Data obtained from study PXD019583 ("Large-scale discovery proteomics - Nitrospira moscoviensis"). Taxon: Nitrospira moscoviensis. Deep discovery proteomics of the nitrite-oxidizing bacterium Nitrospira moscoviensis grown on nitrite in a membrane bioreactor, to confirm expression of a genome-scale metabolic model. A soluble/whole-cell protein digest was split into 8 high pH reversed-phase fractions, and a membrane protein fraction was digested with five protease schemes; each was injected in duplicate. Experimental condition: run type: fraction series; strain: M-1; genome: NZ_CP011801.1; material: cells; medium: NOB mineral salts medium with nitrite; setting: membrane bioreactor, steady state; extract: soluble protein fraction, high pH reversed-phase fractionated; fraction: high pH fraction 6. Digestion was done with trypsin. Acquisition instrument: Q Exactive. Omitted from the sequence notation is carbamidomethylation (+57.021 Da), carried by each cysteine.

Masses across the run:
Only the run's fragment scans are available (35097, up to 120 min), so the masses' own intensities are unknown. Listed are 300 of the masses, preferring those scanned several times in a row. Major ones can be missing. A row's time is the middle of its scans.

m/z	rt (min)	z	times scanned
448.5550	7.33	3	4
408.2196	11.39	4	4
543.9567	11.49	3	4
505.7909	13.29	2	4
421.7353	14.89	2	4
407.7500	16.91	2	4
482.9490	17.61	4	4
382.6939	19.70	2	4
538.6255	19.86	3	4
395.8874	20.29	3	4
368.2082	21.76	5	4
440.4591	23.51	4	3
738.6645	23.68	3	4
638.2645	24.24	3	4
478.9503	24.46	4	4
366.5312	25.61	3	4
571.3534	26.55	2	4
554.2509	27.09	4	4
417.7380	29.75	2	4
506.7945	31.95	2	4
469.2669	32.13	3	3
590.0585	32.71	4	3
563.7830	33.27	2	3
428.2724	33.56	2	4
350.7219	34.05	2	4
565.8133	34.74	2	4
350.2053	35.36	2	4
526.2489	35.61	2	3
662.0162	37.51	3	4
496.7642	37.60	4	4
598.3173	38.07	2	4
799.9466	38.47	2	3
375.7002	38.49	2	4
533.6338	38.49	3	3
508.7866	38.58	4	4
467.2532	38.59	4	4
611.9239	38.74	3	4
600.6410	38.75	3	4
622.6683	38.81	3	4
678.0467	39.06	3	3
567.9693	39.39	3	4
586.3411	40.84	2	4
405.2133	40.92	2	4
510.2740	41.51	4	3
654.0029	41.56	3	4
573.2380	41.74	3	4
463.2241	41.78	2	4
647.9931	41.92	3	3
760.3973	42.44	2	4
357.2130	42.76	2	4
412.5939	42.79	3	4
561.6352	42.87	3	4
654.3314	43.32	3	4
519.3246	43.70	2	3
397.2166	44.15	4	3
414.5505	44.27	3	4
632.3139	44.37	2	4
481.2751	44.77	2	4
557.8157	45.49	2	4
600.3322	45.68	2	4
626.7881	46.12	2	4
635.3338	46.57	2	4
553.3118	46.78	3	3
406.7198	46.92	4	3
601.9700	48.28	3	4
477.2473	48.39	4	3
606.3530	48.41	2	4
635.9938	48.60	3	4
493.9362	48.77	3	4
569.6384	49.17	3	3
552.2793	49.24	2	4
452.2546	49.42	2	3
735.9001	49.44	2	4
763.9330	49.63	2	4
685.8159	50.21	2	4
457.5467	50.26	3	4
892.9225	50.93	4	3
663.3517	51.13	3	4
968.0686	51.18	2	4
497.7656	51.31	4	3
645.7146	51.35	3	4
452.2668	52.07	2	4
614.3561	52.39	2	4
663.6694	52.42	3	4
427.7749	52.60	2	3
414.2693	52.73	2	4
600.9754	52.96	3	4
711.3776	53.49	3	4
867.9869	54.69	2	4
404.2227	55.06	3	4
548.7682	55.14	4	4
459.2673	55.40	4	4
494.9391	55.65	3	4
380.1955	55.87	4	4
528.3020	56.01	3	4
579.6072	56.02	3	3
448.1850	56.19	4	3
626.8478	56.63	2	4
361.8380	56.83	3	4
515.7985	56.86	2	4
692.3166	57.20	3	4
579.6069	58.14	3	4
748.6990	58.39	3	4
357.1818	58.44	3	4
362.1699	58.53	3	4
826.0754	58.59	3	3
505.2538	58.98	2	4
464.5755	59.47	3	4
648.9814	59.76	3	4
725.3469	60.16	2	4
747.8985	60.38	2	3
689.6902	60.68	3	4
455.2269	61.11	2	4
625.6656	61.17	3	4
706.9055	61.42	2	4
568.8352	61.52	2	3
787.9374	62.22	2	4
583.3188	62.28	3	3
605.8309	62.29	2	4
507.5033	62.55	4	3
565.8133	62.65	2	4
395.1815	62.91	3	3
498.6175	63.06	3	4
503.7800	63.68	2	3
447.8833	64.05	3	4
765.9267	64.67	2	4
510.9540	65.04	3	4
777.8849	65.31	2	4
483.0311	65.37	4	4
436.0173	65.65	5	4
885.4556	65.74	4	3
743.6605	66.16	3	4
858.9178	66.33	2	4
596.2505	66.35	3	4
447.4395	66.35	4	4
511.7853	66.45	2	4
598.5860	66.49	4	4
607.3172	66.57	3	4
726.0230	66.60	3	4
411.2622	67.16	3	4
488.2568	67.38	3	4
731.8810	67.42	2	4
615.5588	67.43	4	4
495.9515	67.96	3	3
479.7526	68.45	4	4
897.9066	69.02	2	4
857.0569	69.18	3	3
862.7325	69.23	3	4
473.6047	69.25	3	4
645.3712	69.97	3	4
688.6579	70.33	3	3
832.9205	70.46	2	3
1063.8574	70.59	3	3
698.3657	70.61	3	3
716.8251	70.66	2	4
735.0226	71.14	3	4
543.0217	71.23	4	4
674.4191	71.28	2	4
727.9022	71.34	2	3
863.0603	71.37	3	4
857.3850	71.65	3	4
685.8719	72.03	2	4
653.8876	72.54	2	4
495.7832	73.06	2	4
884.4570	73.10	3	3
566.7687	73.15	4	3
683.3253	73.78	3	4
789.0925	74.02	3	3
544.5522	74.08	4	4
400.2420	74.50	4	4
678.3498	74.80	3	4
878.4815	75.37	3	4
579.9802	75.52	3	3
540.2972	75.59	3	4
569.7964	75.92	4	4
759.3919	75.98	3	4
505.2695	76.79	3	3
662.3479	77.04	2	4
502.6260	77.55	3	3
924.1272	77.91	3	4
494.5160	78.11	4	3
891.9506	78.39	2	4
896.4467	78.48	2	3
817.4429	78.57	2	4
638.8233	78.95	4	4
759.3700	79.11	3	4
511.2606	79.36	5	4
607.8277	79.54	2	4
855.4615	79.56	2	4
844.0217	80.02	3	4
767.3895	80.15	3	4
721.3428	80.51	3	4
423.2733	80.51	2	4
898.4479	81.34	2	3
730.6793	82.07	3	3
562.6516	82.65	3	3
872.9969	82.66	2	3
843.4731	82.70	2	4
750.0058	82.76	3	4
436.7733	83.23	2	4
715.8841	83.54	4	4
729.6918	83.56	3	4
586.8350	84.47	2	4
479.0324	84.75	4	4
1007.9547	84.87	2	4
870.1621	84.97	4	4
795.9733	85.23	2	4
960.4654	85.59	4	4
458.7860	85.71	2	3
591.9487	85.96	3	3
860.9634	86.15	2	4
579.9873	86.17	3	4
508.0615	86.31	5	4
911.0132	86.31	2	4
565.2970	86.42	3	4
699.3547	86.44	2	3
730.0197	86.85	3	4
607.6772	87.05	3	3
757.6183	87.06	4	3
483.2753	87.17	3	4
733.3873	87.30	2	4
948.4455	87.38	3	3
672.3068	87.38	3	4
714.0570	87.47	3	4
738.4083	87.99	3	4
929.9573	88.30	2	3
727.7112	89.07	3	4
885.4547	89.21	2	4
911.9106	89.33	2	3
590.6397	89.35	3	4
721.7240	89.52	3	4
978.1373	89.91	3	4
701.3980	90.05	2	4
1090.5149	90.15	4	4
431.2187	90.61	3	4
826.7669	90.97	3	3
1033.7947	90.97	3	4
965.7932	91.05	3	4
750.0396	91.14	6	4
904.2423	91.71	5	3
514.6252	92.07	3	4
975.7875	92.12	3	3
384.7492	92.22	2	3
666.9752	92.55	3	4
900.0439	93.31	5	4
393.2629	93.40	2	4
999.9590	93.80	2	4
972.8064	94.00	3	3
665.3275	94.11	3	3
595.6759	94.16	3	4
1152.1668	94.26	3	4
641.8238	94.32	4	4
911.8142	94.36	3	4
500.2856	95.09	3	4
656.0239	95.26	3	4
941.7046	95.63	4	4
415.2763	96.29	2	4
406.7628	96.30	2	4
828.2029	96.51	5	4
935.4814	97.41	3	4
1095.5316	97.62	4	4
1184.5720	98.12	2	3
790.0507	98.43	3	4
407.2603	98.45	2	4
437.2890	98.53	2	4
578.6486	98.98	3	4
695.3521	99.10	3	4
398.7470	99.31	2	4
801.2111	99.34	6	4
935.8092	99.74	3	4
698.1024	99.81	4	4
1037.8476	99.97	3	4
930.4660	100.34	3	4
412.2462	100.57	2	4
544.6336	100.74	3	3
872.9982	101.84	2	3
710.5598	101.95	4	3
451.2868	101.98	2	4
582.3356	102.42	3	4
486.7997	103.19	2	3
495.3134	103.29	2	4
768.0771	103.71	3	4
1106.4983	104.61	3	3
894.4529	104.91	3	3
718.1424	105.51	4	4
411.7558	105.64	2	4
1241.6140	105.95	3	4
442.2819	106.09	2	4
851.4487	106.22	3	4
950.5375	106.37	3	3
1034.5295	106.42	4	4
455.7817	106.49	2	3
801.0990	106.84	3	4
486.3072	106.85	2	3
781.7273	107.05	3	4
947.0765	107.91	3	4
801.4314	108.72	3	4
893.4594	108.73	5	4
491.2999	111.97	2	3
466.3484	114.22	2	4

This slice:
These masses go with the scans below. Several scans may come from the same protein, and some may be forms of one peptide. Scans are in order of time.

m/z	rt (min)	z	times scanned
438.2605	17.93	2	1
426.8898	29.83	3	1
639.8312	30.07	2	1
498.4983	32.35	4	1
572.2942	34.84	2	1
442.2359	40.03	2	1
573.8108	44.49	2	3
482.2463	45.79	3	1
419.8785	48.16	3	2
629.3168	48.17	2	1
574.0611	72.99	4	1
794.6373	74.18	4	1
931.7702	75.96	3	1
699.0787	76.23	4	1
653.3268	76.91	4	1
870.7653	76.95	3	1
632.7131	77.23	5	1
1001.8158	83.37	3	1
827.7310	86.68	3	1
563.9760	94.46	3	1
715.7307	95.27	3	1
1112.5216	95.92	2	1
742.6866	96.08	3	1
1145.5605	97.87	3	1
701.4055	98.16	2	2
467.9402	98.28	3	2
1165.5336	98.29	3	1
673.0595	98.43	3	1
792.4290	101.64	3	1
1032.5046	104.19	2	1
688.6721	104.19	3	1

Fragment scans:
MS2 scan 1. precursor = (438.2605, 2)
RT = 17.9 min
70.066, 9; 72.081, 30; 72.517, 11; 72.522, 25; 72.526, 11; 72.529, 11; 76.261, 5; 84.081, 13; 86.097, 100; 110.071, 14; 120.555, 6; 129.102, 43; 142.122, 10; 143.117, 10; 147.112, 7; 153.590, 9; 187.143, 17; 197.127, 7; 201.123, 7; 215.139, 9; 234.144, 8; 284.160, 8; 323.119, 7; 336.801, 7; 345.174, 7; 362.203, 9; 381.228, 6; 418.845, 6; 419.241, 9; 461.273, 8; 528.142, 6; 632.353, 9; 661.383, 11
First choice: LTSLVQSK
Conf.: 0.99
Runners-up: none
Protein: Peptidase M48 domain-containing protein (NITMOv2_1069, A0A0K2G986)
Peak identities:
  86.10 immonium L/I
  129.10 y1-18
  72.08 immonium V
  187.14 a2
  84.08 immonium K-17
  661.38 y6
  362.20 y3
  215.14 b2
  284.16 b3-18
  461.27 y4
  234.14 y2
  345.17 y3-17
  197.13 b2-18
  201.12 int SL
  147.11 y1

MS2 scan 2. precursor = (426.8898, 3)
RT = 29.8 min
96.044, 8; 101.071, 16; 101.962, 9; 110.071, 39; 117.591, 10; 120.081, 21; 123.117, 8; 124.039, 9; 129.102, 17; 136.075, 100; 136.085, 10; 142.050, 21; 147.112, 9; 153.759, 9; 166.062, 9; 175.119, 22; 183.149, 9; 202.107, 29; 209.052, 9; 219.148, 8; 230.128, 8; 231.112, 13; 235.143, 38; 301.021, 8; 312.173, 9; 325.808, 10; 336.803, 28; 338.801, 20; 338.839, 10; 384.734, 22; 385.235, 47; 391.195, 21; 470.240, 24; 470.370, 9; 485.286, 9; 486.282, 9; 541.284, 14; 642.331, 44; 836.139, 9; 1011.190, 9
First choice: YVQFVTATGHR
Conf.: 0.99
Runners-up: none
Protein: Sulfatase-modifying factor enzyme-like domain-containing protein (NITMOv2_4526, A0A0K2GIZ1)
Peak identities:
  136.08 immonium Y
  642.33 y6
  110.07 immonium H
  235.14 a2
  470.24 y4
  175.12 y1
  120.08 immonium F
  391.20 b3
  101.07 immonium Q
  541.28 y5
  312.17 y2

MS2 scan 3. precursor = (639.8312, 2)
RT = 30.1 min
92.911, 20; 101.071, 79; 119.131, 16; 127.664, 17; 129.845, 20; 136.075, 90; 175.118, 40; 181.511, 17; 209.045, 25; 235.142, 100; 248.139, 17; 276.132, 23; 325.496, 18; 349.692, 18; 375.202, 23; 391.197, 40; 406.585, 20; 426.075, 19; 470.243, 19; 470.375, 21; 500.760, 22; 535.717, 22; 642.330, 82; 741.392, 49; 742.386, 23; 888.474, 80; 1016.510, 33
The same neutral mass as scan 2, in a different charge state and at about the same time. Shared peaks include that scan's b3, y1, y4 and y6.
First choice: YVQFVTATGHR
Conf.: 0.99
Runners-up: none
Protein: Sulfatase-modifying factor enzyme-like domain-containing protein (NITMOv2_4526, A0A0K2GIZ1)
Peak identities:
  235.14 a2
  136.08 immonium Y
  642.33 y6
  888.47 y8
  101.07 immonium Q
  741.39 y7
  175.12 y1
  391.20 b3
  1016.51 y9
  276.13 int QF
  375.20 int VQF
  470.24 y4
  248.14 int QF-28

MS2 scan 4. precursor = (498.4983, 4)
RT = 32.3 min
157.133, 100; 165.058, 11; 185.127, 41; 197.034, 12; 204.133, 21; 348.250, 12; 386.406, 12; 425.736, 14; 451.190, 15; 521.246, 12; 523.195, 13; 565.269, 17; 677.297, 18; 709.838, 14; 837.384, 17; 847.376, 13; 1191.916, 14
First choice: ALLANNKDHLSHYYM[Oxidation]GK
Conf.: 0.90
Runners-up: none
Protein: Peptidase M48 domain-containing protein (NITMOv2_1069, A0A0K2G986)
Peak identities:
  157.13 a2
  185.13 b2
  204.13 y2
  677.30 y5
  565.27 y14(3+)
  837.38 y7-64
  451.19 y7(2+)
  847.38 y14(2+)

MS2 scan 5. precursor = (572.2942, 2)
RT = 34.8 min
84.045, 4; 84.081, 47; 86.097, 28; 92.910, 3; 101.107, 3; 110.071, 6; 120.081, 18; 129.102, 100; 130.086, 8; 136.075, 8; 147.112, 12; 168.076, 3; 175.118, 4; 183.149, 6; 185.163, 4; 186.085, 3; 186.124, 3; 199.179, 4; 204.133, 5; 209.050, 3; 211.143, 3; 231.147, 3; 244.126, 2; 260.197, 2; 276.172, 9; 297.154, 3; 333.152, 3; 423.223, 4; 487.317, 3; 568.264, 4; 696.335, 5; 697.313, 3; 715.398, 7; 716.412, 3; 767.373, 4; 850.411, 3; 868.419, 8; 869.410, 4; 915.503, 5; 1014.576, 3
First choice: FKTAAAMFEK
Conf.: 0.99
Runners-up: none
Protein: Peptidase M48 domain-containing protein (NITMOv2_1069, A0A0K2G986)
Peak identities:
  129.10 y1-18
  84.08 immonium K-17
  120.08 immonium F
  147.11 y1
  276.17 b2
  130.09 y1-17
  868.42 y8
  696.34 y6
  767.37 y7
  84.05 immonium E-18
  423.22 y3
  101.11 immonium K
  244.13 int TAA

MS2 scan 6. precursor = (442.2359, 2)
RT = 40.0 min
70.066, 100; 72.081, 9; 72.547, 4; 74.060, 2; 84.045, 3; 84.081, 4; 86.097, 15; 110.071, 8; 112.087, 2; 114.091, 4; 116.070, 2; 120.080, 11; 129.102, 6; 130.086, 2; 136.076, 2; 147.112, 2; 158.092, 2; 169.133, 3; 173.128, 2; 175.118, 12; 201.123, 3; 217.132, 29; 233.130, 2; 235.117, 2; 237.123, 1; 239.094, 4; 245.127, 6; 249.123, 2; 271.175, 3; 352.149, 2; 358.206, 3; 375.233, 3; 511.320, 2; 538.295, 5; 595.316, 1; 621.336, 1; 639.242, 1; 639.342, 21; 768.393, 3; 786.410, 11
First choice: PFTYSIR
Conf.: 0.99
Runners-up: none
Protein: Peptidase M48 domain-containing protein (NITMOv2_1069, A0A0K2G986)
Peak identities:
  70.07 immonium P
  217.13 a2
  639.34 y5
  86.10 immonium L/I
  175.12 y1
  786.41 y6
  120.08 immonium F
  245.13 b2
  538.30 y4
  768.39 y6-18
  375.23 y3
  358.21 y3-17
  201.12 int SI
  271.18 y2-17
  136.08 immonium Y
  74.06 immonium T
  249.12 int FT
  112.09 immonium R-17
  173.13 int SI-28
  352.15 int TYS
  158.09 y1-17
  621.34 y5-18

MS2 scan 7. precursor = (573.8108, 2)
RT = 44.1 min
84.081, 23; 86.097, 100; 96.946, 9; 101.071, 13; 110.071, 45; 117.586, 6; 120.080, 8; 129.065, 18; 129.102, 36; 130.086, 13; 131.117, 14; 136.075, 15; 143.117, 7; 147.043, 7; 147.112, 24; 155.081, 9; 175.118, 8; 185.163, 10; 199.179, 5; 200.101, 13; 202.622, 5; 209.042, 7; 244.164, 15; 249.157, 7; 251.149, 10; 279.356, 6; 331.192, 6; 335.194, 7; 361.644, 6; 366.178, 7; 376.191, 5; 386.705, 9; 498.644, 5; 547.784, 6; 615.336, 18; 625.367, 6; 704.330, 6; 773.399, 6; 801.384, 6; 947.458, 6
First choice: not identified

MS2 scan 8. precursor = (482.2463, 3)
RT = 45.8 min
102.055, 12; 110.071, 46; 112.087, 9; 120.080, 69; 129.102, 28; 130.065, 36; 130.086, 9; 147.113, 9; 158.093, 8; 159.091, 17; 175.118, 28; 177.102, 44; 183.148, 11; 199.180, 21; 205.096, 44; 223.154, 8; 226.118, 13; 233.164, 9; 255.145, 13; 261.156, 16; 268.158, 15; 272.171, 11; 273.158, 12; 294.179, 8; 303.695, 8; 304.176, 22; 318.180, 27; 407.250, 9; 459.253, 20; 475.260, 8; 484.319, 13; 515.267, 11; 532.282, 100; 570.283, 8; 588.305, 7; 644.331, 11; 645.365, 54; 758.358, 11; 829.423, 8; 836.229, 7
First choice: RFPWGNVEPTNK
Conf.: 0.99
Runners-up: none
Protein: Sulfatase-modifying factor enzyme-like domain-containing protein (NITMOv2_4526, A0A0K2GIZ1)
Peak identities:
  120.08 immonium F
  129.10 y1-18
  304.18 b2
  459.25 y4
  159.09 immonium W
  261.16 y2
  102.06 immonium E
  758.36 b6
  644.33 b5
  147.11 y1
  112.09 immonium R-17
  130.09 y1-17
  570.28 b4-17
  588.31 y5

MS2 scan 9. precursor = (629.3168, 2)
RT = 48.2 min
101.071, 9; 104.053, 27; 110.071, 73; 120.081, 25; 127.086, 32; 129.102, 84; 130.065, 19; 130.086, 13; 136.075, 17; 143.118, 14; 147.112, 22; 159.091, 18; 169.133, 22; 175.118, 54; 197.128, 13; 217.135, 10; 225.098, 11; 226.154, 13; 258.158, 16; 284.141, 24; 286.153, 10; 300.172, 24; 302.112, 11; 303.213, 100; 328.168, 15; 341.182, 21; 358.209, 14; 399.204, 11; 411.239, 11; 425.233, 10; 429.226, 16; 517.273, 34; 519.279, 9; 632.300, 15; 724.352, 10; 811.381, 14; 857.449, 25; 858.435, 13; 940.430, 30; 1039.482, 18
First choice: VWDPKDPWSK
Conf.: 0.99
Runners-up: none
Protein: Protein HflK (hflK, A0A0K2GI56)
Peak identities:
  129.10 y1-18
  517.27 y4
  857.45 y7
  147.11 y1
  159.09 immonium W
  429.23 y7(2+)
  258.16 a2
  632.30 y5
  130.09 y1-17
  286.15 b2

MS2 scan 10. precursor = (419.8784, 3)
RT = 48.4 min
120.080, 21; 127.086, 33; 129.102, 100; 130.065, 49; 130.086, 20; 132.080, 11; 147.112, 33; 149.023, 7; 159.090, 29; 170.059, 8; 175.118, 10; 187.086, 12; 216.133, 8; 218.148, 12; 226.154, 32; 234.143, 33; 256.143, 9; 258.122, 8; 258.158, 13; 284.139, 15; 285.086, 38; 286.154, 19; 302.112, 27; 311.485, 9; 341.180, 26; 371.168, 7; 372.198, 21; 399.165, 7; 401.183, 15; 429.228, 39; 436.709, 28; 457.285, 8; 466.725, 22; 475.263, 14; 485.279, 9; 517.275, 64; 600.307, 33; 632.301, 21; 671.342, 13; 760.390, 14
The same neutral mass as scan 9, at another charge and at about the same time. Recurring here: scan 9's b2, y1, y4, y5 and y7(2+).
First choice: VWDPKDPWSK
Conf.: 0.99
Runners-up: none
Protein: Protein HflK (hflK, A0A0K2GI56)
Peak identities:
  129.10 y1-18
  517.28 y4
  429.23 y7(2+)
  147.11 y1
  234.14 y2
  159.09 immonium W
  341.18 int DPK
  632.30 y5
  130.09 y1-17
  286.15 b2
  401.18 b3
  760.39 y6
  258.16 a2
  216.13 y2-18
  371.17 int PWS
  399.17 int WDP
Probable co-eluting peptide: RGTGLDAIAWAK (3+), giving y2 218.15, b4 372.20, y4 475.26, b5 485.28, b6 600.31, b7 671.34

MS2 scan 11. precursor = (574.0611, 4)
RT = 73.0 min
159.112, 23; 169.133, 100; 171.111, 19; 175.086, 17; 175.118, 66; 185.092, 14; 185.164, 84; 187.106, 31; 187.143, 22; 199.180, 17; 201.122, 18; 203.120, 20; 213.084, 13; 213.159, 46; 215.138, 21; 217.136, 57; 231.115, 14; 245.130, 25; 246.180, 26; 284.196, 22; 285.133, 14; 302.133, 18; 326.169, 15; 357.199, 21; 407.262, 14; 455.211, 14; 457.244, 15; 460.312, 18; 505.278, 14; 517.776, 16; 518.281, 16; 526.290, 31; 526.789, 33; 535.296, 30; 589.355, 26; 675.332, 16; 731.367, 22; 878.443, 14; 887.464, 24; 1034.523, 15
First choice: IKESASYLFHVADIQETIVK with an M+2 precursor
Conf.: 0.60
Runners-up: something unlisted (0.40)
Protein: Protein HflK (hflK, A0A0K2GI56), if the peptide is right
Peak identities:
  246.18 y2
  589.36 y5
  731.37 b13(2+)
  460.31 y4

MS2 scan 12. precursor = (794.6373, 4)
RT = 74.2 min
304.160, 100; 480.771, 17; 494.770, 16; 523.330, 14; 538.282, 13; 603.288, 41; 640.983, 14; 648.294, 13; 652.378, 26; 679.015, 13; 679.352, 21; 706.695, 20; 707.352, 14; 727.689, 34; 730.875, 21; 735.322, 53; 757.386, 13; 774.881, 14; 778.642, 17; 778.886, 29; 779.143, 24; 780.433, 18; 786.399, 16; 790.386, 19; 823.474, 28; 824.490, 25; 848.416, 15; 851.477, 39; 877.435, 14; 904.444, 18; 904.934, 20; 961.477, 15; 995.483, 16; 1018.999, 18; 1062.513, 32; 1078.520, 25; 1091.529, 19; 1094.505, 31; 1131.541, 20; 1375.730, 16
First choice: RLPGVEQAHSCFGRPDIIM[Oxidation]FISTQDER
Conf.: 0.99
Runners-up: none
Protein: Putative Regulator protein, AsnC family (NITMOv2_2239, A0A0K2GCH1)
Peak identities:
  304.16 y2
  735.32 y6
  603.29 b16(3+)
  851.48 b8
  727.69 b19(3+)
  1062.51 y18-64(2+)
  1094.51 y18(2+)
  778.89 precursor-64(4+) M+1
  823.47 a8
  652.38 b6
  779.14 precursor-64(4+) M+2
  790.39 precursor-17(4+)
  904.44 b16(2+)
  780.43 b7
  778.64 precursor-64(4+)
  494.77 b9(2+)
  995.48 y8
  848.42 y7
  640.98 b17(3+)
  523.33 b5
  538.28 b10(2+)
  648.29 y5

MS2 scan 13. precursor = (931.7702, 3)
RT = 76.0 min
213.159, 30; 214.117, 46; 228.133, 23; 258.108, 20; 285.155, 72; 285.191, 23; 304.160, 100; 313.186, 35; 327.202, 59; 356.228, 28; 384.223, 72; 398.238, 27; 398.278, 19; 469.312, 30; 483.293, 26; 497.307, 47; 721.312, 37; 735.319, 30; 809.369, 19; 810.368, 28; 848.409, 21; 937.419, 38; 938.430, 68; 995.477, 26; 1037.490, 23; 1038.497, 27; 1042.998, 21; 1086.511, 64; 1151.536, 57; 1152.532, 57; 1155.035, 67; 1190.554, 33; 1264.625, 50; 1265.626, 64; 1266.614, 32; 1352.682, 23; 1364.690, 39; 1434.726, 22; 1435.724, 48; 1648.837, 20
Relative to scan 12, this peptide measures about 382.23 Da lighter. Shared peaks include that scan's y2, y6, y7 and y8.
First choice: GVEQAHSCFGRPDIIMFISTQDER
Conf.: 0.90
Runners-up: none
Protein: Putative Regulator protein, AsnC family (NITMOv2_2239, A0A0K2GCH1)
Peak identities:
  304.16 y2
  1155.04 y19(2+)
  1086.51 y18(2+)
  721.31 b13(2+)
  1190.55 y20(2+)
  735.32 y6
  995.48 y8
  1352.68 y11
  848.41 y7
  1043.00 y17(2+)

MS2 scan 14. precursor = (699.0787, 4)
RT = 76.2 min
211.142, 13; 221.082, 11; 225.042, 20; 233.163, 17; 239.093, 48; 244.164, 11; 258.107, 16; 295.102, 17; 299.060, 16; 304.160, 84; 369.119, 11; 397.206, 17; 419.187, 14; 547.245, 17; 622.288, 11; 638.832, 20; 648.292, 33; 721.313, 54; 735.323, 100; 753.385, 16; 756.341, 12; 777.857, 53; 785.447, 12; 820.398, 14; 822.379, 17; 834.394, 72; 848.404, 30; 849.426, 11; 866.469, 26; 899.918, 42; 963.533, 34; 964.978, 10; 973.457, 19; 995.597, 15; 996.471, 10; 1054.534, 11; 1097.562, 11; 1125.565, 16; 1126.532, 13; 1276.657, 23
Same neutral mass as scan 13, at another charge and at about the same time. Shared peaks include scan 13's b13(2+), y2, y6 and y7.
First choice: GVEQAHSCFGRPDIIMFISTQDER
Conf.: 0.90
Runners-up: none
Protein: Putative Regulator protein, AsnC family (NITMOv2_2239, A0A0K2GCH1)
Peak identities:
  735.32 y6
  304.16 y2
  834.39 b15(2+)
  721.31 b13(2+)
  777.86 b14(2+)
  899.92 b16(2+)
  648.29 y5
  848.40 y7
  973.46 b17(2+)
  547.25 y4
  258.11 int EQ
  419.19 y3
  622.29 b6

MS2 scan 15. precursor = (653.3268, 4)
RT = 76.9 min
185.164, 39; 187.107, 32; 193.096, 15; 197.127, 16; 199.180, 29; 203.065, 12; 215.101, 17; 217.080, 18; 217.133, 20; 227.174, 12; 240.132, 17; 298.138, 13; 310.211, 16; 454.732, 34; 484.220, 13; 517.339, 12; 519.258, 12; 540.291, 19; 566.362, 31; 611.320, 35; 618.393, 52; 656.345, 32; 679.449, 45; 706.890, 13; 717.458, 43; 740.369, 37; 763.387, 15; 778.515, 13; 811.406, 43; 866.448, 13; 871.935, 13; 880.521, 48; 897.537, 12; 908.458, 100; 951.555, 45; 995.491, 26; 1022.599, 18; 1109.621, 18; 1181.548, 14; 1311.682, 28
First choice: EKFNPFGYTDVSDSAAYVTTLRK with an M+1 precursor
Conf.: 0.90
Runners-up: none
Protein: Uncharacterized protein (NITMOv2_0502, A0A0K2G7L3)
Peak identities:
  618.39 y5
  880.52 y7
  951.56 y8
  717.46 y6
  656.35 y12(2+)
  1311.68 y12
  1022.60 y9
  1109.62 y10
  240.13 b2-18
  763.39 b6
  1181.55 b10-18
  517.34 y4
  519.26 b4

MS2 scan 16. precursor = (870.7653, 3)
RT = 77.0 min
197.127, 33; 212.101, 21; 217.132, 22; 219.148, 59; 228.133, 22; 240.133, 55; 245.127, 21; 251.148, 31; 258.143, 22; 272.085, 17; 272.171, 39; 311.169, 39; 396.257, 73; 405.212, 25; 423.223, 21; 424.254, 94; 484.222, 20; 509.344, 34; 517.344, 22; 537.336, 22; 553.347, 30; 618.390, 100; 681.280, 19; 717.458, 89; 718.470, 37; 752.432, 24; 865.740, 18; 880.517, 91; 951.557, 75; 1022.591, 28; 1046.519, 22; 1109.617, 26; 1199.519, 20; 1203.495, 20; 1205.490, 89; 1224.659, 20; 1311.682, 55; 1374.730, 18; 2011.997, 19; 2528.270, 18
First choice: EKFNPFGYTDVSDSAAYVTTLRK with an M+1 precursor
Conf.: 0.99
Runners-up: none
Protein: Uncharacterized protein (NITMOv2_0502, A0A0K2G7L3)
Peak identities:
  618.39 y5
  880.52 y7
  717.46 y6
  951.56 y8
  240.13 b2-18
  1311.68 y12
  1022.59 y9
  1109.62 y10
  405.21 b3
  517.34 y4
  217.13 int PF-28
  258.14 b2
  245.13 int PF
  212.10 int NP
  1224.66 y11
  1199.52 b10
  681.28 int PFGYTD

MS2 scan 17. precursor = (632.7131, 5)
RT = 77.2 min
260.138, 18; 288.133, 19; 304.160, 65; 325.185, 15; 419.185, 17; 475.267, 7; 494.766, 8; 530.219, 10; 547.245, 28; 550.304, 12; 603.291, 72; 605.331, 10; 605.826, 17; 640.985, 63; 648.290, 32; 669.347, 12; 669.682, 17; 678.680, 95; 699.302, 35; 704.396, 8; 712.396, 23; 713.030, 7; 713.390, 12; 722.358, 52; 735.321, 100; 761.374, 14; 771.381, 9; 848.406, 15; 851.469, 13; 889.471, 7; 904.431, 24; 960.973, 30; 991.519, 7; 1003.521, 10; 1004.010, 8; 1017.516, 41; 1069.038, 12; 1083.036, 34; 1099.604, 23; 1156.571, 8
Relative to scan 12, the neutral mass is about 15.99 Da lighter. The peaks in common include scan 12's b9(2+), b16(2+), b16(3+), b17(3+), y2, y5, y6 and y7. Shifted by that mass, divided by the ion's charge: that scan's b19(3+) to 722.36.
First choice: RLPGVEQAHSCFGRPDIIMFISTQDER
Conf.: 0.90
Runners-up: none
Protein: Putative Regulator protein, AsnC family (NITMOv2_2239, A0A0K2GCH1)
Peak identities:
  735.32 y6
  678.68 b18(3+)
  603.29 b16(3+)
  304.16 y2
  640.99 b17(3+)
  722.36 b19(3+)
  1017.52 b18(2+)
  1083.04 b19(2+)
  648.29 y5
  960.97 b17(2+)
  547.25 y4
  904.43 b16(2+)
  419.19 y3
  848.41 y7
  851.47 b8
  530.22 y4-17
  771.38 b20(3+)
  494.77 b9(2+)
  1156.57 b20(2+)

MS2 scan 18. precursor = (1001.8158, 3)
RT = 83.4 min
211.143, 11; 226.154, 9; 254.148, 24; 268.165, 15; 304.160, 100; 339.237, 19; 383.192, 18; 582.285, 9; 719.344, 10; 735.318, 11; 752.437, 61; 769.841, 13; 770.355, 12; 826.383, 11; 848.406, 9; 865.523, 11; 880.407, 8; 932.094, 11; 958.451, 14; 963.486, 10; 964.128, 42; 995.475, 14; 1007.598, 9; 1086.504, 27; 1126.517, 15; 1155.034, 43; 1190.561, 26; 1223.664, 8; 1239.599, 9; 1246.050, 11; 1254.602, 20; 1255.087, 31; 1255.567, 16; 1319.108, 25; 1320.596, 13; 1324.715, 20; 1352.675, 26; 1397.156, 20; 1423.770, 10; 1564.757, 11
Relative to scan 17, the neutral mass is about 156.10 Da lighter. Shared peaks include that scan's y2, y6 and y7. Shifted by that mass, divided by the ion's charge: scan 17's b16(2+) to 826.38 (b15(2+) here).
First choice: LPGVEQAHSCFGRPDIIMFISTQDER
Conf.: 0.99
Runners-up: none
Protein: Putative Regulator protein, AsnC family (NITMOv2_2239, A0A0K2GCH1)
Peak identities:
  304.16 y2
  1155.03 y19(2+)
  1086.50 y18(2+)
  1190.56 y20(2+)
  1352.68 y11
  1319.11 y22(2+)
  254.15 int PGV
  1397.16 y24(2+)
  383.19 int PGVE
  268.17 b3
  1126.52 y9
  995.48 y8
  735.32 y6
  826.38 b15(2+)
  1564.76 y13
  211.14 b2
  848.41 y7
  582.29 int PGVEQA
  1239.60 y10

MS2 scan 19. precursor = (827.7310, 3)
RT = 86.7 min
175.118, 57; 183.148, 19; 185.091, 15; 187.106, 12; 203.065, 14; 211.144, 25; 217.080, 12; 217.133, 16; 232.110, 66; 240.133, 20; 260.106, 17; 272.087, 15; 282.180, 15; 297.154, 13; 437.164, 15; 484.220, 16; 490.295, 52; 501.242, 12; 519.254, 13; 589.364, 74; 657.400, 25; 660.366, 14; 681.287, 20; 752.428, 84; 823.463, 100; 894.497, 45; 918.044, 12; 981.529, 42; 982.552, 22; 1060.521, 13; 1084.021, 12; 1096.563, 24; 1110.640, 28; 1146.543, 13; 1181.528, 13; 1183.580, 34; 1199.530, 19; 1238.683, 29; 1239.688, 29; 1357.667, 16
First choice: EKFNPFGYTDVSDSAAYVTTLR
Conf.: 0.99
Runners-up: none
Protein: Uncharacterized protein (NITMOv2_0502, A0A0K2G7L3)
Peak identities:
  823.46 y7
  752.43 y6
  589.36 y5
  175.12 y1
  490.30 y4
  894.50 y8
  981.53 y9
  1183.58 y11
  1096.56 y10
  681.29 int PFGYTD
  240.13 b2-18
  1199.53 b10
  437.16 int GYTD
  203.07 int SD
  519.25 b4
  1181.53 b10-18
  187.11 int VS
  217.08 int TD
  501.24 b4-18

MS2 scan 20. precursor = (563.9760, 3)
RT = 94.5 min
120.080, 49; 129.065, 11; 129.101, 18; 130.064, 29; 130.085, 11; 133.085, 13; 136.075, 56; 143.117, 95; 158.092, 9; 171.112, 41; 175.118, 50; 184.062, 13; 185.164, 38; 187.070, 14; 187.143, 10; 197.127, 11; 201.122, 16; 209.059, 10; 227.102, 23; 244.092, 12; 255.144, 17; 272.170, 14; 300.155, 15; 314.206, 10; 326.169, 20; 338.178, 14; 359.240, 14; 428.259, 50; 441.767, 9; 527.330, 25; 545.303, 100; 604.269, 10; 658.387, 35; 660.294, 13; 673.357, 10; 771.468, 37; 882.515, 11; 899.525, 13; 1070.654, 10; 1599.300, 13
First choice: GIEGTYGIQLLGEIAR
Conf.: 0.99
Runners-up: none
Protein: Peptidase M48 domain-containing protein (NITMOv2_1069, A0A0K2G986)
Peak identities:
  545.30 y5
  143.12 a2
  136.08 immonium Y
  175.12 y1
  171.11 b2
  771.47 y7
  658.39 y6
  300.16 b3
  359.24 y3
  187.07 int EG
  899.53 y8
  660.29 b7-18
  882.52 y8-17
  158.09 y1-17

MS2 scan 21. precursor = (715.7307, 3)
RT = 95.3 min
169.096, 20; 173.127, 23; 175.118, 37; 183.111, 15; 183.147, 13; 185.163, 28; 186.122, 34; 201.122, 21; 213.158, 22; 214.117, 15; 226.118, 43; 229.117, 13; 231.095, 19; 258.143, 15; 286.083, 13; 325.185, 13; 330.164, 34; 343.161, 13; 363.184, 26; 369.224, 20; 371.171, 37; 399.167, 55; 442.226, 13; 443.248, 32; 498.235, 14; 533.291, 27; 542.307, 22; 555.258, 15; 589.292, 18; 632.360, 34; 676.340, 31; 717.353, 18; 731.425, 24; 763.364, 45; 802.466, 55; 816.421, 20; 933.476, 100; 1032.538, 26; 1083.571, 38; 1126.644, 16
First choice: unidentified

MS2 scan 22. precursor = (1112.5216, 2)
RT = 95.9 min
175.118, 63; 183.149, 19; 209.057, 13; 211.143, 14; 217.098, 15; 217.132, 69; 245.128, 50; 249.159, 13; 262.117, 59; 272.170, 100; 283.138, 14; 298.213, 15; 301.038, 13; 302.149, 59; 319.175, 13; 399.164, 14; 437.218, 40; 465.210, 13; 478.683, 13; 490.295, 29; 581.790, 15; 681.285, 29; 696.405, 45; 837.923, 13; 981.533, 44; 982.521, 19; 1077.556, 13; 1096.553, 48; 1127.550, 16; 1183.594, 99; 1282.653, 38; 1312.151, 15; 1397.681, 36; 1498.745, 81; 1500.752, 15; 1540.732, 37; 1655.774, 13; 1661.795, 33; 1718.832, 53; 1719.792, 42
Compared with scan 19, this peptide measures about 257.14 Da lighter. The peaks in common include scan 19's y1, y4, y9, y10 and y11. Shifted by that mass: that scan's b4 to 262.12 (b2 here).
First choice: FNPFGYTDVSDSAAYVTTLR
Conf.: 0.99
Runners-up: none
Protein: Uncharacterized protein (NITMOv2_0502, A0A0K2G7L3)
Peak identities:
  1183.59 y11
  1498.75 y14
  217.13 int PF-28
  175.12 y1
  302.15 int PFG
  262.12 b2
  1718.83 y16
  245.13 int PF
  1096.55 y10
  981.53 y9
  1282.65 y12
  1397.68 y13
  1661.80 y15
  681.29 int PFGYTD
  490.30 y4
  465.21 int PFGY

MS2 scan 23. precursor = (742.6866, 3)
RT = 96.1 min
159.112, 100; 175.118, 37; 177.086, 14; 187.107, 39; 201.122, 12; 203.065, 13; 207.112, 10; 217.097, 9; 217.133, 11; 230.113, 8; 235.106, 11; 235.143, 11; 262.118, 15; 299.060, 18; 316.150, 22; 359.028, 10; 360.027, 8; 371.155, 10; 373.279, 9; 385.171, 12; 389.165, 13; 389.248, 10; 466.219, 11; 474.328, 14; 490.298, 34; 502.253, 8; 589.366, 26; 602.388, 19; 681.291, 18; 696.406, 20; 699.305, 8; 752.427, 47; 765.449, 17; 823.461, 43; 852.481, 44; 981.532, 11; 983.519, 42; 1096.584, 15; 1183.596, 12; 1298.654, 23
First choice: FNPFGYTDVSDSAAYVTTLR with an M+2 precursor
Conf.: 0.98
Runners-up: none
Protein: Uncharacterized protein (NITMOv2_0502, A0A0K2G7L3)
Peak identities:
  752.43 y6
  823.46 y7
  175.12 y1
  490.30 y4
  589.37 y5
  316.15 int TDV
  262.12 b2
  389.17 int VSDS
  1183.60 y11
  981.53 y9
  389.25 y3
  230.11 int SAA

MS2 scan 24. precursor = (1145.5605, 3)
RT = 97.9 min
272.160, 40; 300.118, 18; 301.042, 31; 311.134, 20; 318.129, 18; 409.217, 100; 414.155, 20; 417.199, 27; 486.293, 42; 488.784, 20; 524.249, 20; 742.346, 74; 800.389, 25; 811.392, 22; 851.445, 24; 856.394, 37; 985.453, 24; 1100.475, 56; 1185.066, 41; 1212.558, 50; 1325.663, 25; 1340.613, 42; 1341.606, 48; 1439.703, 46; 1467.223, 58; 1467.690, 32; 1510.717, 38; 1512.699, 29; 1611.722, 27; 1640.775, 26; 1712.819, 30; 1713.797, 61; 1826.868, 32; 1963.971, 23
First choice: IASETGGSAGLQQ[Deamidated]AVTHLTTAVQLNENFADAYR
Conf.: 0.20
Runners-up: IASETGGSAGLQ[Deamidated]QAVTHLTTAVQLNENFADAYR (0.20); something unlisted (0.60)
Protein: Peptidase M48 domain-containing protein (NITMOv2_1069, A0A0K2G986), if the peptide is right
Peak identities (best match):
  409.22 y3
  742.35 y6
  1467.22 y28(2+)
  1212.56 y10
  1341.61 y11 M+1
  1439.70 y12
  1340.61 y11
  272.16 b3
  1510.72 y13
  856.39 y7
  1712.82 y15
  985.45 y8
  524.25 y4
  318.13 int SET
  300.12 int SET-18

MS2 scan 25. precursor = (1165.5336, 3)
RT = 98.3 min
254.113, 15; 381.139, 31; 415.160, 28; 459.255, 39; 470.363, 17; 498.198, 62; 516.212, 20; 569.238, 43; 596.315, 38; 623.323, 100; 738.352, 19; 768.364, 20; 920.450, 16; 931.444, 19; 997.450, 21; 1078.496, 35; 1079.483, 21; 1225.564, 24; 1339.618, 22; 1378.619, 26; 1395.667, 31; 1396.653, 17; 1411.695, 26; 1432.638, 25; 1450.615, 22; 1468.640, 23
First choice: EAAGTFEQLMKEYGDQGAVQNFFYGDHPTNK with an M+2 precursor
Conf.: 0.90
Runners-up: none
Protein: Peptidase M48 domain-containing protein (NITMOv2_1069, A0A0K2G986)
Peak identities:
  459.26 y4
  596.32 y5
  1078.50 b10
  1225.56 y10
  1450.62 y12-17
  1339.62 y11
  1079.48 y19(2+)
  768.36 y7
  931.44 y8
  254.11 b3-18

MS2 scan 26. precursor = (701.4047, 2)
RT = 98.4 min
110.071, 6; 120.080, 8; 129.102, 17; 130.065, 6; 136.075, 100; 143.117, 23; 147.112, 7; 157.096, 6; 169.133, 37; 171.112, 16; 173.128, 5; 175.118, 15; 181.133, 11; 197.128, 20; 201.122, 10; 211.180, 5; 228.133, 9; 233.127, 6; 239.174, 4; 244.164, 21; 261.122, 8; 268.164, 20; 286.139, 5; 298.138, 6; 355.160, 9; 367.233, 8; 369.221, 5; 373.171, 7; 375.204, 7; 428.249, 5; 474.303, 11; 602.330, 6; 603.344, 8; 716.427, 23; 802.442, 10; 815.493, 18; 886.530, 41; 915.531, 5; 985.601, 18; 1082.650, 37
First choice: GVYPVAVLESLVR
Conf.: 0.99
Runners-up: none
Protein: Uncharacterized protein (NITMOv2_0502, A0A0K2G7L3)
Peak identities:
  136.08 immonium Y
  886.53 y8
  1082.65 y10
  169.13 int PV-28
  716.43 y6
  197.13 int PV
  268.16 int PVA
  815.49 y7
  985.60 y9
  129.10 a2
  175.12 y1
  474.30 y4
  201.12 int SL
  603.34 y5
  367.23 int PVAV
  261.12 int YP
  233.13 int YP-28
  157.10 b2
  173.13 int SL-28
Probable co-eluting peptide: GLDSLLSIVQMPK (2+), giving y1 147.11, b2 171.11, y2 244.16, b3 286.14, b4 373.17, y3 375.20, y5 602.33, y7 802.44, y8 915.53

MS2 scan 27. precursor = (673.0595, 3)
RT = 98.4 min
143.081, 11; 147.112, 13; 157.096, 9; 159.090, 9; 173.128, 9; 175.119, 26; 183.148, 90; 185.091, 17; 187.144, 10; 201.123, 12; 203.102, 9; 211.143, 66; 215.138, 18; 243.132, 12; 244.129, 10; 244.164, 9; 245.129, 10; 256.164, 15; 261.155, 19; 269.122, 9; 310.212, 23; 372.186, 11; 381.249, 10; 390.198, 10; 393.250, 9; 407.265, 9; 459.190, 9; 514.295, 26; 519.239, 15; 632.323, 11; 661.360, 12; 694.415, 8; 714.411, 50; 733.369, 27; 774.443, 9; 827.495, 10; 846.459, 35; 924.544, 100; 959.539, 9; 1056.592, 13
First choice: AALEPIVAQSLPISLPLER
Conf.: 0.90
Runners-up: none
Protein: RNA 2',3'-cyclic phosphodiesterase (NITMOv2_2524, A0A0K2GEC6)
Peak identities:
  924.54 y8
  714.41 y6
  175.12 y1
  514.30 y4
  310.21 int PIV
  256.16 b3
  143.08 b2
  381.25 int PIVA
  827.50 y7
  694.42 b7
Probable co-eluting peptide: TTVEQIMSAPILTIEENK (3+), giving y1 147.11, b2 203.10, y2 261.16, y3 390.20, y4 519.24, y5 632.32, y6 733.37, y8 959.54, y9 1056.59

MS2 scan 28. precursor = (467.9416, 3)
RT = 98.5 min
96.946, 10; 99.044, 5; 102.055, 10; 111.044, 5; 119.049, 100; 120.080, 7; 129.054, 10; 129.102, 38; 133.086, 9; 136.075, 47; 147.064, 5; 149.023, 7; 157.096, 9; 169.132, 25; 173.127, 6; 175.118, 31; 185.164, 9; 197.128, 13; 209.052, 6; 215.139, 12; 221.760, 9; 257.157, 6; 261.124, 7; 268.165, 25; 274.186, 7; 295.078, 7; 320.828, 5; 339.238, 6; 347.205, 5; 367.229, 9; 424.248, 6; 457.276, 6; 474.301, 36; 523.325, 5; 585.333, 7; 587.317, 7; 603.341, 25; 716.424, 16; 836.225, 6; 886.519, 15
The same neutral mass as scan 26, in a different charge state and at about the same time. Recurring here: that scan's b2, y1, y4, y5, y6 and y8.
First choice: GVYPVAVLESLVR
Conf.: 0.99
Runners-up: none
Protein: Uncharacterized protein (NITMOv2_0502, A0A0K2G7L3)
Peak identities:
  136.08 immonium Y
  129.10 a2
  474.30 y4
  175.12 y1
  169.13 int PV-28
  268.17 int PVA
  603.34 y5
  716.42 y6
  886.52 y8
  197.13 int PV
  102.06 immonium E
  367.23 int PVAV
  157.10 b2
  587.32 b6
  585.33 y5-18
  274.19 y2
  261.12 int YP
  457.28 y4-17
  257.16 y2-17

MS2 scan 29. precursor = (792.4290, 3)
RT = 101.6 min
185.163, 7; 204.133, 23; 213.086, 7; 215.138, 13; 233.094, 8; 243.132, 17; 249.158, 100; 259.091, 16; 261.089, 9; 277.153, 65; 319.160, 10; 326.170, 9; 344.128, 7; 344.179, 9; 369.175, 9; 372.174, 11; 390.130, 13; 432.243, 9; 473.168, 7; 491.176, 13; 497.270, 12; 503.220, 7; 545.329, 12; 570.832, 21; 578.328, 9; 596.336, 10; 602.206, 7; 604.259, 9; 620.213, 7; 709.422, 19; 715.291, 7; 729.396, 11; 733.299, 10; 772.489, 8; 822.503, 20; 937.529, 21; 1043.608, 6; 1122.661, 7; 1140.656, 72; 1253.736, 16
First choice: IYIETMEEILPGVDKVILDGK
Conf.: 0.90
Runners-up: none
Protein: Protein HflK (hflK, A0A0K2GI56)
Peak identities:
  249.16 a2
  1140.66 y11
  277.15 b2
  204.13 y2
  570.83 y11(2+)
  243.13 int IE
  1253.74 y12
  259.09 int EE
  390.13 int MEE
  491.18 int ETME
  215.14 int IE-28
  497.27 int PGVDK
  545.33 y5
  372.17 int EEI
  596.34 int PGVDKV
  319.16 y3
  369.18 int PGVD
  344.18 int IET
  432.24 y4
  261.09 int ME
  326.17 int IET-18
  772.49 y7
  233.09 int TM
  1043.61 y10

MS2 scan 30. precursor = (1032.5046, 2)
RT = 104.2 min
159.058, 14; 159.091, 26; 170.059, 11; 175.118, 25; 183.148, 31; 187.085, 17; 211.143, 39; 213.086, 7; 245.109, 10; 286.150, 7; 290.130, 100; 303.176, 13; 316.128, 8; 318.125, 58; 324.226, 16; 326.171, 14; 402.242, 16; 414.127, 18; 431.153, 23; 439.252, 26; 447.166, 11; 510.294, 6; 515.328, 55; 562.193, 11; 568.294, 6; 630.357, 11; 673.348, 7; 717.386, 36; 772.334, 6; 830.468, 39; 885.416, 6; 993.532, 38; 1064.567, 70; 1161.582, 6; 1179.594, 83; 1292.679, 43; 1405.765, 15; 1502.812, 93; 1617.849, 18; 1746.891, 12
First choice: MWEDPLLDAYLSDIVQR
Conf.: 0.99
Runners-up: none
Protein: Peptidase M48 domain-containing protein (NITMOv2_1069, A0A0K2G986)
Peak identities:
  290.13 a2
  1502.81 y13
  1179.59 y10
  1064.57 y9
  318.13 b2
  515.33 y4
  1292.68 y11
  211.14 int PL
  830.47 y7
  993.53 y8
  717.39 y6
  183.15 int PL-28
  159.09 immonium W
  439.25 int DPLL
  175.12 y1
  431.15 int WED
  1617.85 y14
  402.24 y3
  324.23 int PLL
  1405.77 y12
  326.17 int DPL
  303.18 y2
  1746.89 y15
  447.17 b3
  562.19 b4
  630.36 y5
  316.13 int WE
  213.09 int DP
  286.15 y2-17
  673.35 int PLLDAY
  885.42 b7
  1161.58 y10-18
  510.29 int PLLDA
  772.33 b6

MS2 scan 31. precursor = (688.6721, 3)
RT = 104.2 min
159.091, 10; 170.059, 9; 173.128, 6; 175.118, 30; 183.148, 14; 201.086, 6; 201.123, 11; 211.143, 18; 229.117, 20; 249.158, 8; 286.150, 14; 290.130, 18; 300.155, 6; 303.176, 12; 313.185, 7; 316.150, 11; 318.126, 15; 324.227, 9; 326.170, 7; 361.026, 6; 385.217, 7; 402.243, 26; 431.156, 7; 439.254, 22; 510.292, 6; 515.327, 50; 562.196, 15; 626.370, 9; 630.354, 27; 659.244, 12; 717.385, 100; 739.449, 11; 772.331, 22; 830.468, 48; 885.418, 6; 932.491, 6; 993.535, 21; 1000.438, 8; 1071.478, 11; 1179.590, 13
Same neutral mass as scan 30, in a different charge state and at about the same time. The peaks in common include scan 30's y2, y3, y4, y5, y6, y7, y8 and y10.
First choice: MWEDPLLDAYLSDIVQR
Conf.: 0.99
Runners-up: none
Protein: Peptidase M48 domain-containing protein (NITMOv2_1069, A0A0K2G986)
Peak identities:
  717.39 y6
  515.33 y4
  830.47 y7
  175.12 y1
  630.35 y5
  402.24 y3
  772.33 b6
  439.25 int DPLL
  993.54 y8
  229.12 int LD
  211.14 int PL
  290.13 a2
  562.20 b4
  318.13 b2
  286.15 y2-17
  183.15 int PL-28
  1179.59 y10
  659.24 b5
  303.18 y2
  201.12 int LS
  1071.48 b9
  316.15 int LSD
  159.09 immonium W
  324.23 int PLL
  1000.44 b8
  385.22 y3-17
  431.16 int WED
  326.17 int DPL
  300.16 int LDA
  510.29 int PLLDA
  173.13 int LS-28
  885.42 b7

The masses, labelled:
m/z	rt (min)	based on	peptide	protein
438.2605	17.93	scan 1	LTSLVQSK	Peptidase M48 domain-containing protein (A0A0K2G986)
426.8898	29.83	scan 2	YVQFVTATGHR	Sulfatase-modifying factor enzyme-like domain-containing protein (A0A0K2GIZ1)
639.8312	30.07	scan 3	YVQFVTATGHR	Sulfatase-modifying factor enzyme-like domain-containing protein (A0A0K2GIZ1)
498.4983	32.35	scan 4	ALLANNKDHLSHYYM[Oxidation]GK	Peptidase M48 domain-containing protein (A0A0K2G986)
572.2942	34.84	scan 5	FKTAAAMFEK	Peptidase M48 domain-containing protein (A0A0K2G986)
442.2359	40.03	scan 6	PFTYSIR	Peptidase M48 domain-containing protein (A0A0K2G986)
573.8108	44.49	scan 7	unassigned	-
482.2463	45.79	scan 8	RFPWGNVEPTNK	Sulfatase-modifying factor enzyme-like domain-containing protein (A0A0K2GIZ1)
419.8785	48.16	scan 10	VWDPKDPWSK	hflK
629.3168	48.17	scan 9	VWDPKDPWSK	hflK
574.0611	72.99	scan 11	IKESASYLFHVADIQETIVK with an M+2 precursor (uncertain)	hflK, if the peptide is right
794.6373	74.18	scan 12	RLPGVEQAHSCFGRPDIIM[Oxidation]FISTQDER	Putative Regulator protein, AsnC family (A0A0K2GCH1)
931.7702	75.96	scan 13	GVEQAHSCFGRPDIIMFISTQDER	Putative Regulator protein, AsnC family (A0A0K2GCH1)
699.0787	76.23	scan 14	GVEQAHSCFGRPDIIMFISTQDER	Putative Regulator protein, AsnC family (A0A0K2GCH1)
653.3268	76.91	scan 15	EKFNPFGYTDVSDSAAYVTTLRK with an M+1 precursor	Uncharacterized protein (A0A0K2G7L3)
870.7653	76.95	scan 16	EKFNPFGYTDVSDSAAYVTTLRK with an M+1 precursor	Uncharacterized protein (A0A0K2G7L3)
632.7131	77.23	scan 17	RLPGVEQAHSCFGRPDIIMFISTQDER	Putative Regulator protein, AsnC family (A0A0K2GCH1)
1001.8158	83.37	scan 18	LPGVEQAHSCFGRPDIIMFISTQDER	Putative Regulator protein, AsnC family (A0A0K2GCH1)
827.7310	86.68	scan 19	EKFNPFGYTDVSDSAAYVTTLR	Uncharacterized protein (A0A0K2G7L3)
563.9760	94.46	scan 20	GIEGTYGIQLLGEIAR	Peptidase M48 domain-containing protein (A0A0K2G986)
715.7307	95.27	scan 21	unassigned	-
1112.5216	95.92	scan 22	FNPFGYTDVSDSAAYVTTLR	Uncharacterized protein (A0A0K2G7L3)
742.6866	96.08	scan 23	FNPFGYTDVSDSAAYVTTLR with an M+2 precursor	Uncharacterized protein (A0A0K2G7L3)
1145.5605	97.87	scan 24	IASETGGSAGLQQ[Deamidated]AVTHLTTAVQLNENFADAYR (only a guess)	Peptidase M48 domain-containing protein (A0A0K2G986), if the peptide is right
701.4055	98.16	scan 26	GVYPVAVLESLVR	Uncharacterized protein (A0A0K2G7L3)
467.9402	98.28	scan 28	GVYPVAVLESLVR	Uncharacterized protein (A0A0K2G7L3)
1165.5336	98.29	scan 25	EAAGTFEQLMKEYGDQGAVQNFFYGDHPTNK with an M+2 precursor	Peptidase M48 domain-containing protein (A0A0K2G986)
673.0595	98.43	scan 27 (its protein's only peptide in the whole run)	AALEPIVAQSLPISLPLER	RNA 2',3'-cyclic phosphodiesterase (A0A0K2GEC6) (rests on one peptide)
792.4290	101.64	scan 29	IYIETMEEILPGVDKVILDGK	hflK
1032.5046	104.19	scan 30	MWEDPLLDAYLSDIVQR	Peptidase M48 domain-containing protein (A0A0K2G986)
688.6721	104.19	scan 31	MWEDPLLDAYLSDIVQR	Peptidase M48 domain-containing protein (A0A0K2G986)

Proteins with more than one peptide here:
- Scans 1, 4, 5, 6, 20, 25, 30 and 31: 7 peptides of Peptidase M48 domain-containing protein (NITMOv2_1069, A0A0K2G986). These scans cover residues 78-94, 103-109, 161-176, 235-265, 271-278 and 316-342 of its 420 residues. Scan 24 may belong here too.
- Scans 2, 3 and 8: 2 peptides of Sulfatase-modifying factor enzyme-like domain-containing protein (NITMOv2_4526, A0A0K2GIZ1). These scans cover residues 83-93 and 156-167 of its 275 residues.
- Scans 9, 10 and 29: 2 peptides of Protein HflK (hflK, A0A0K2GI56). These scans cover residues 2-11 and 296-316 of its 343 residues. Scan 11 may belong here too.
- Scans 12, 13, 14, 17 and 18: 3 peptides of Putative Regulator protein, AsnC family (NITMOv2_2239, A0A0K2GCH1). These scans cover residues 25-51 of its 78 residues.
- Scans 15, 16, 19, 22, 23, 26 and 28: 4 peptides of Uncharacterized protein (NITMOv2_0502, A0A0K2G7L3). These scans cover residues 31-66 of its 89 residues.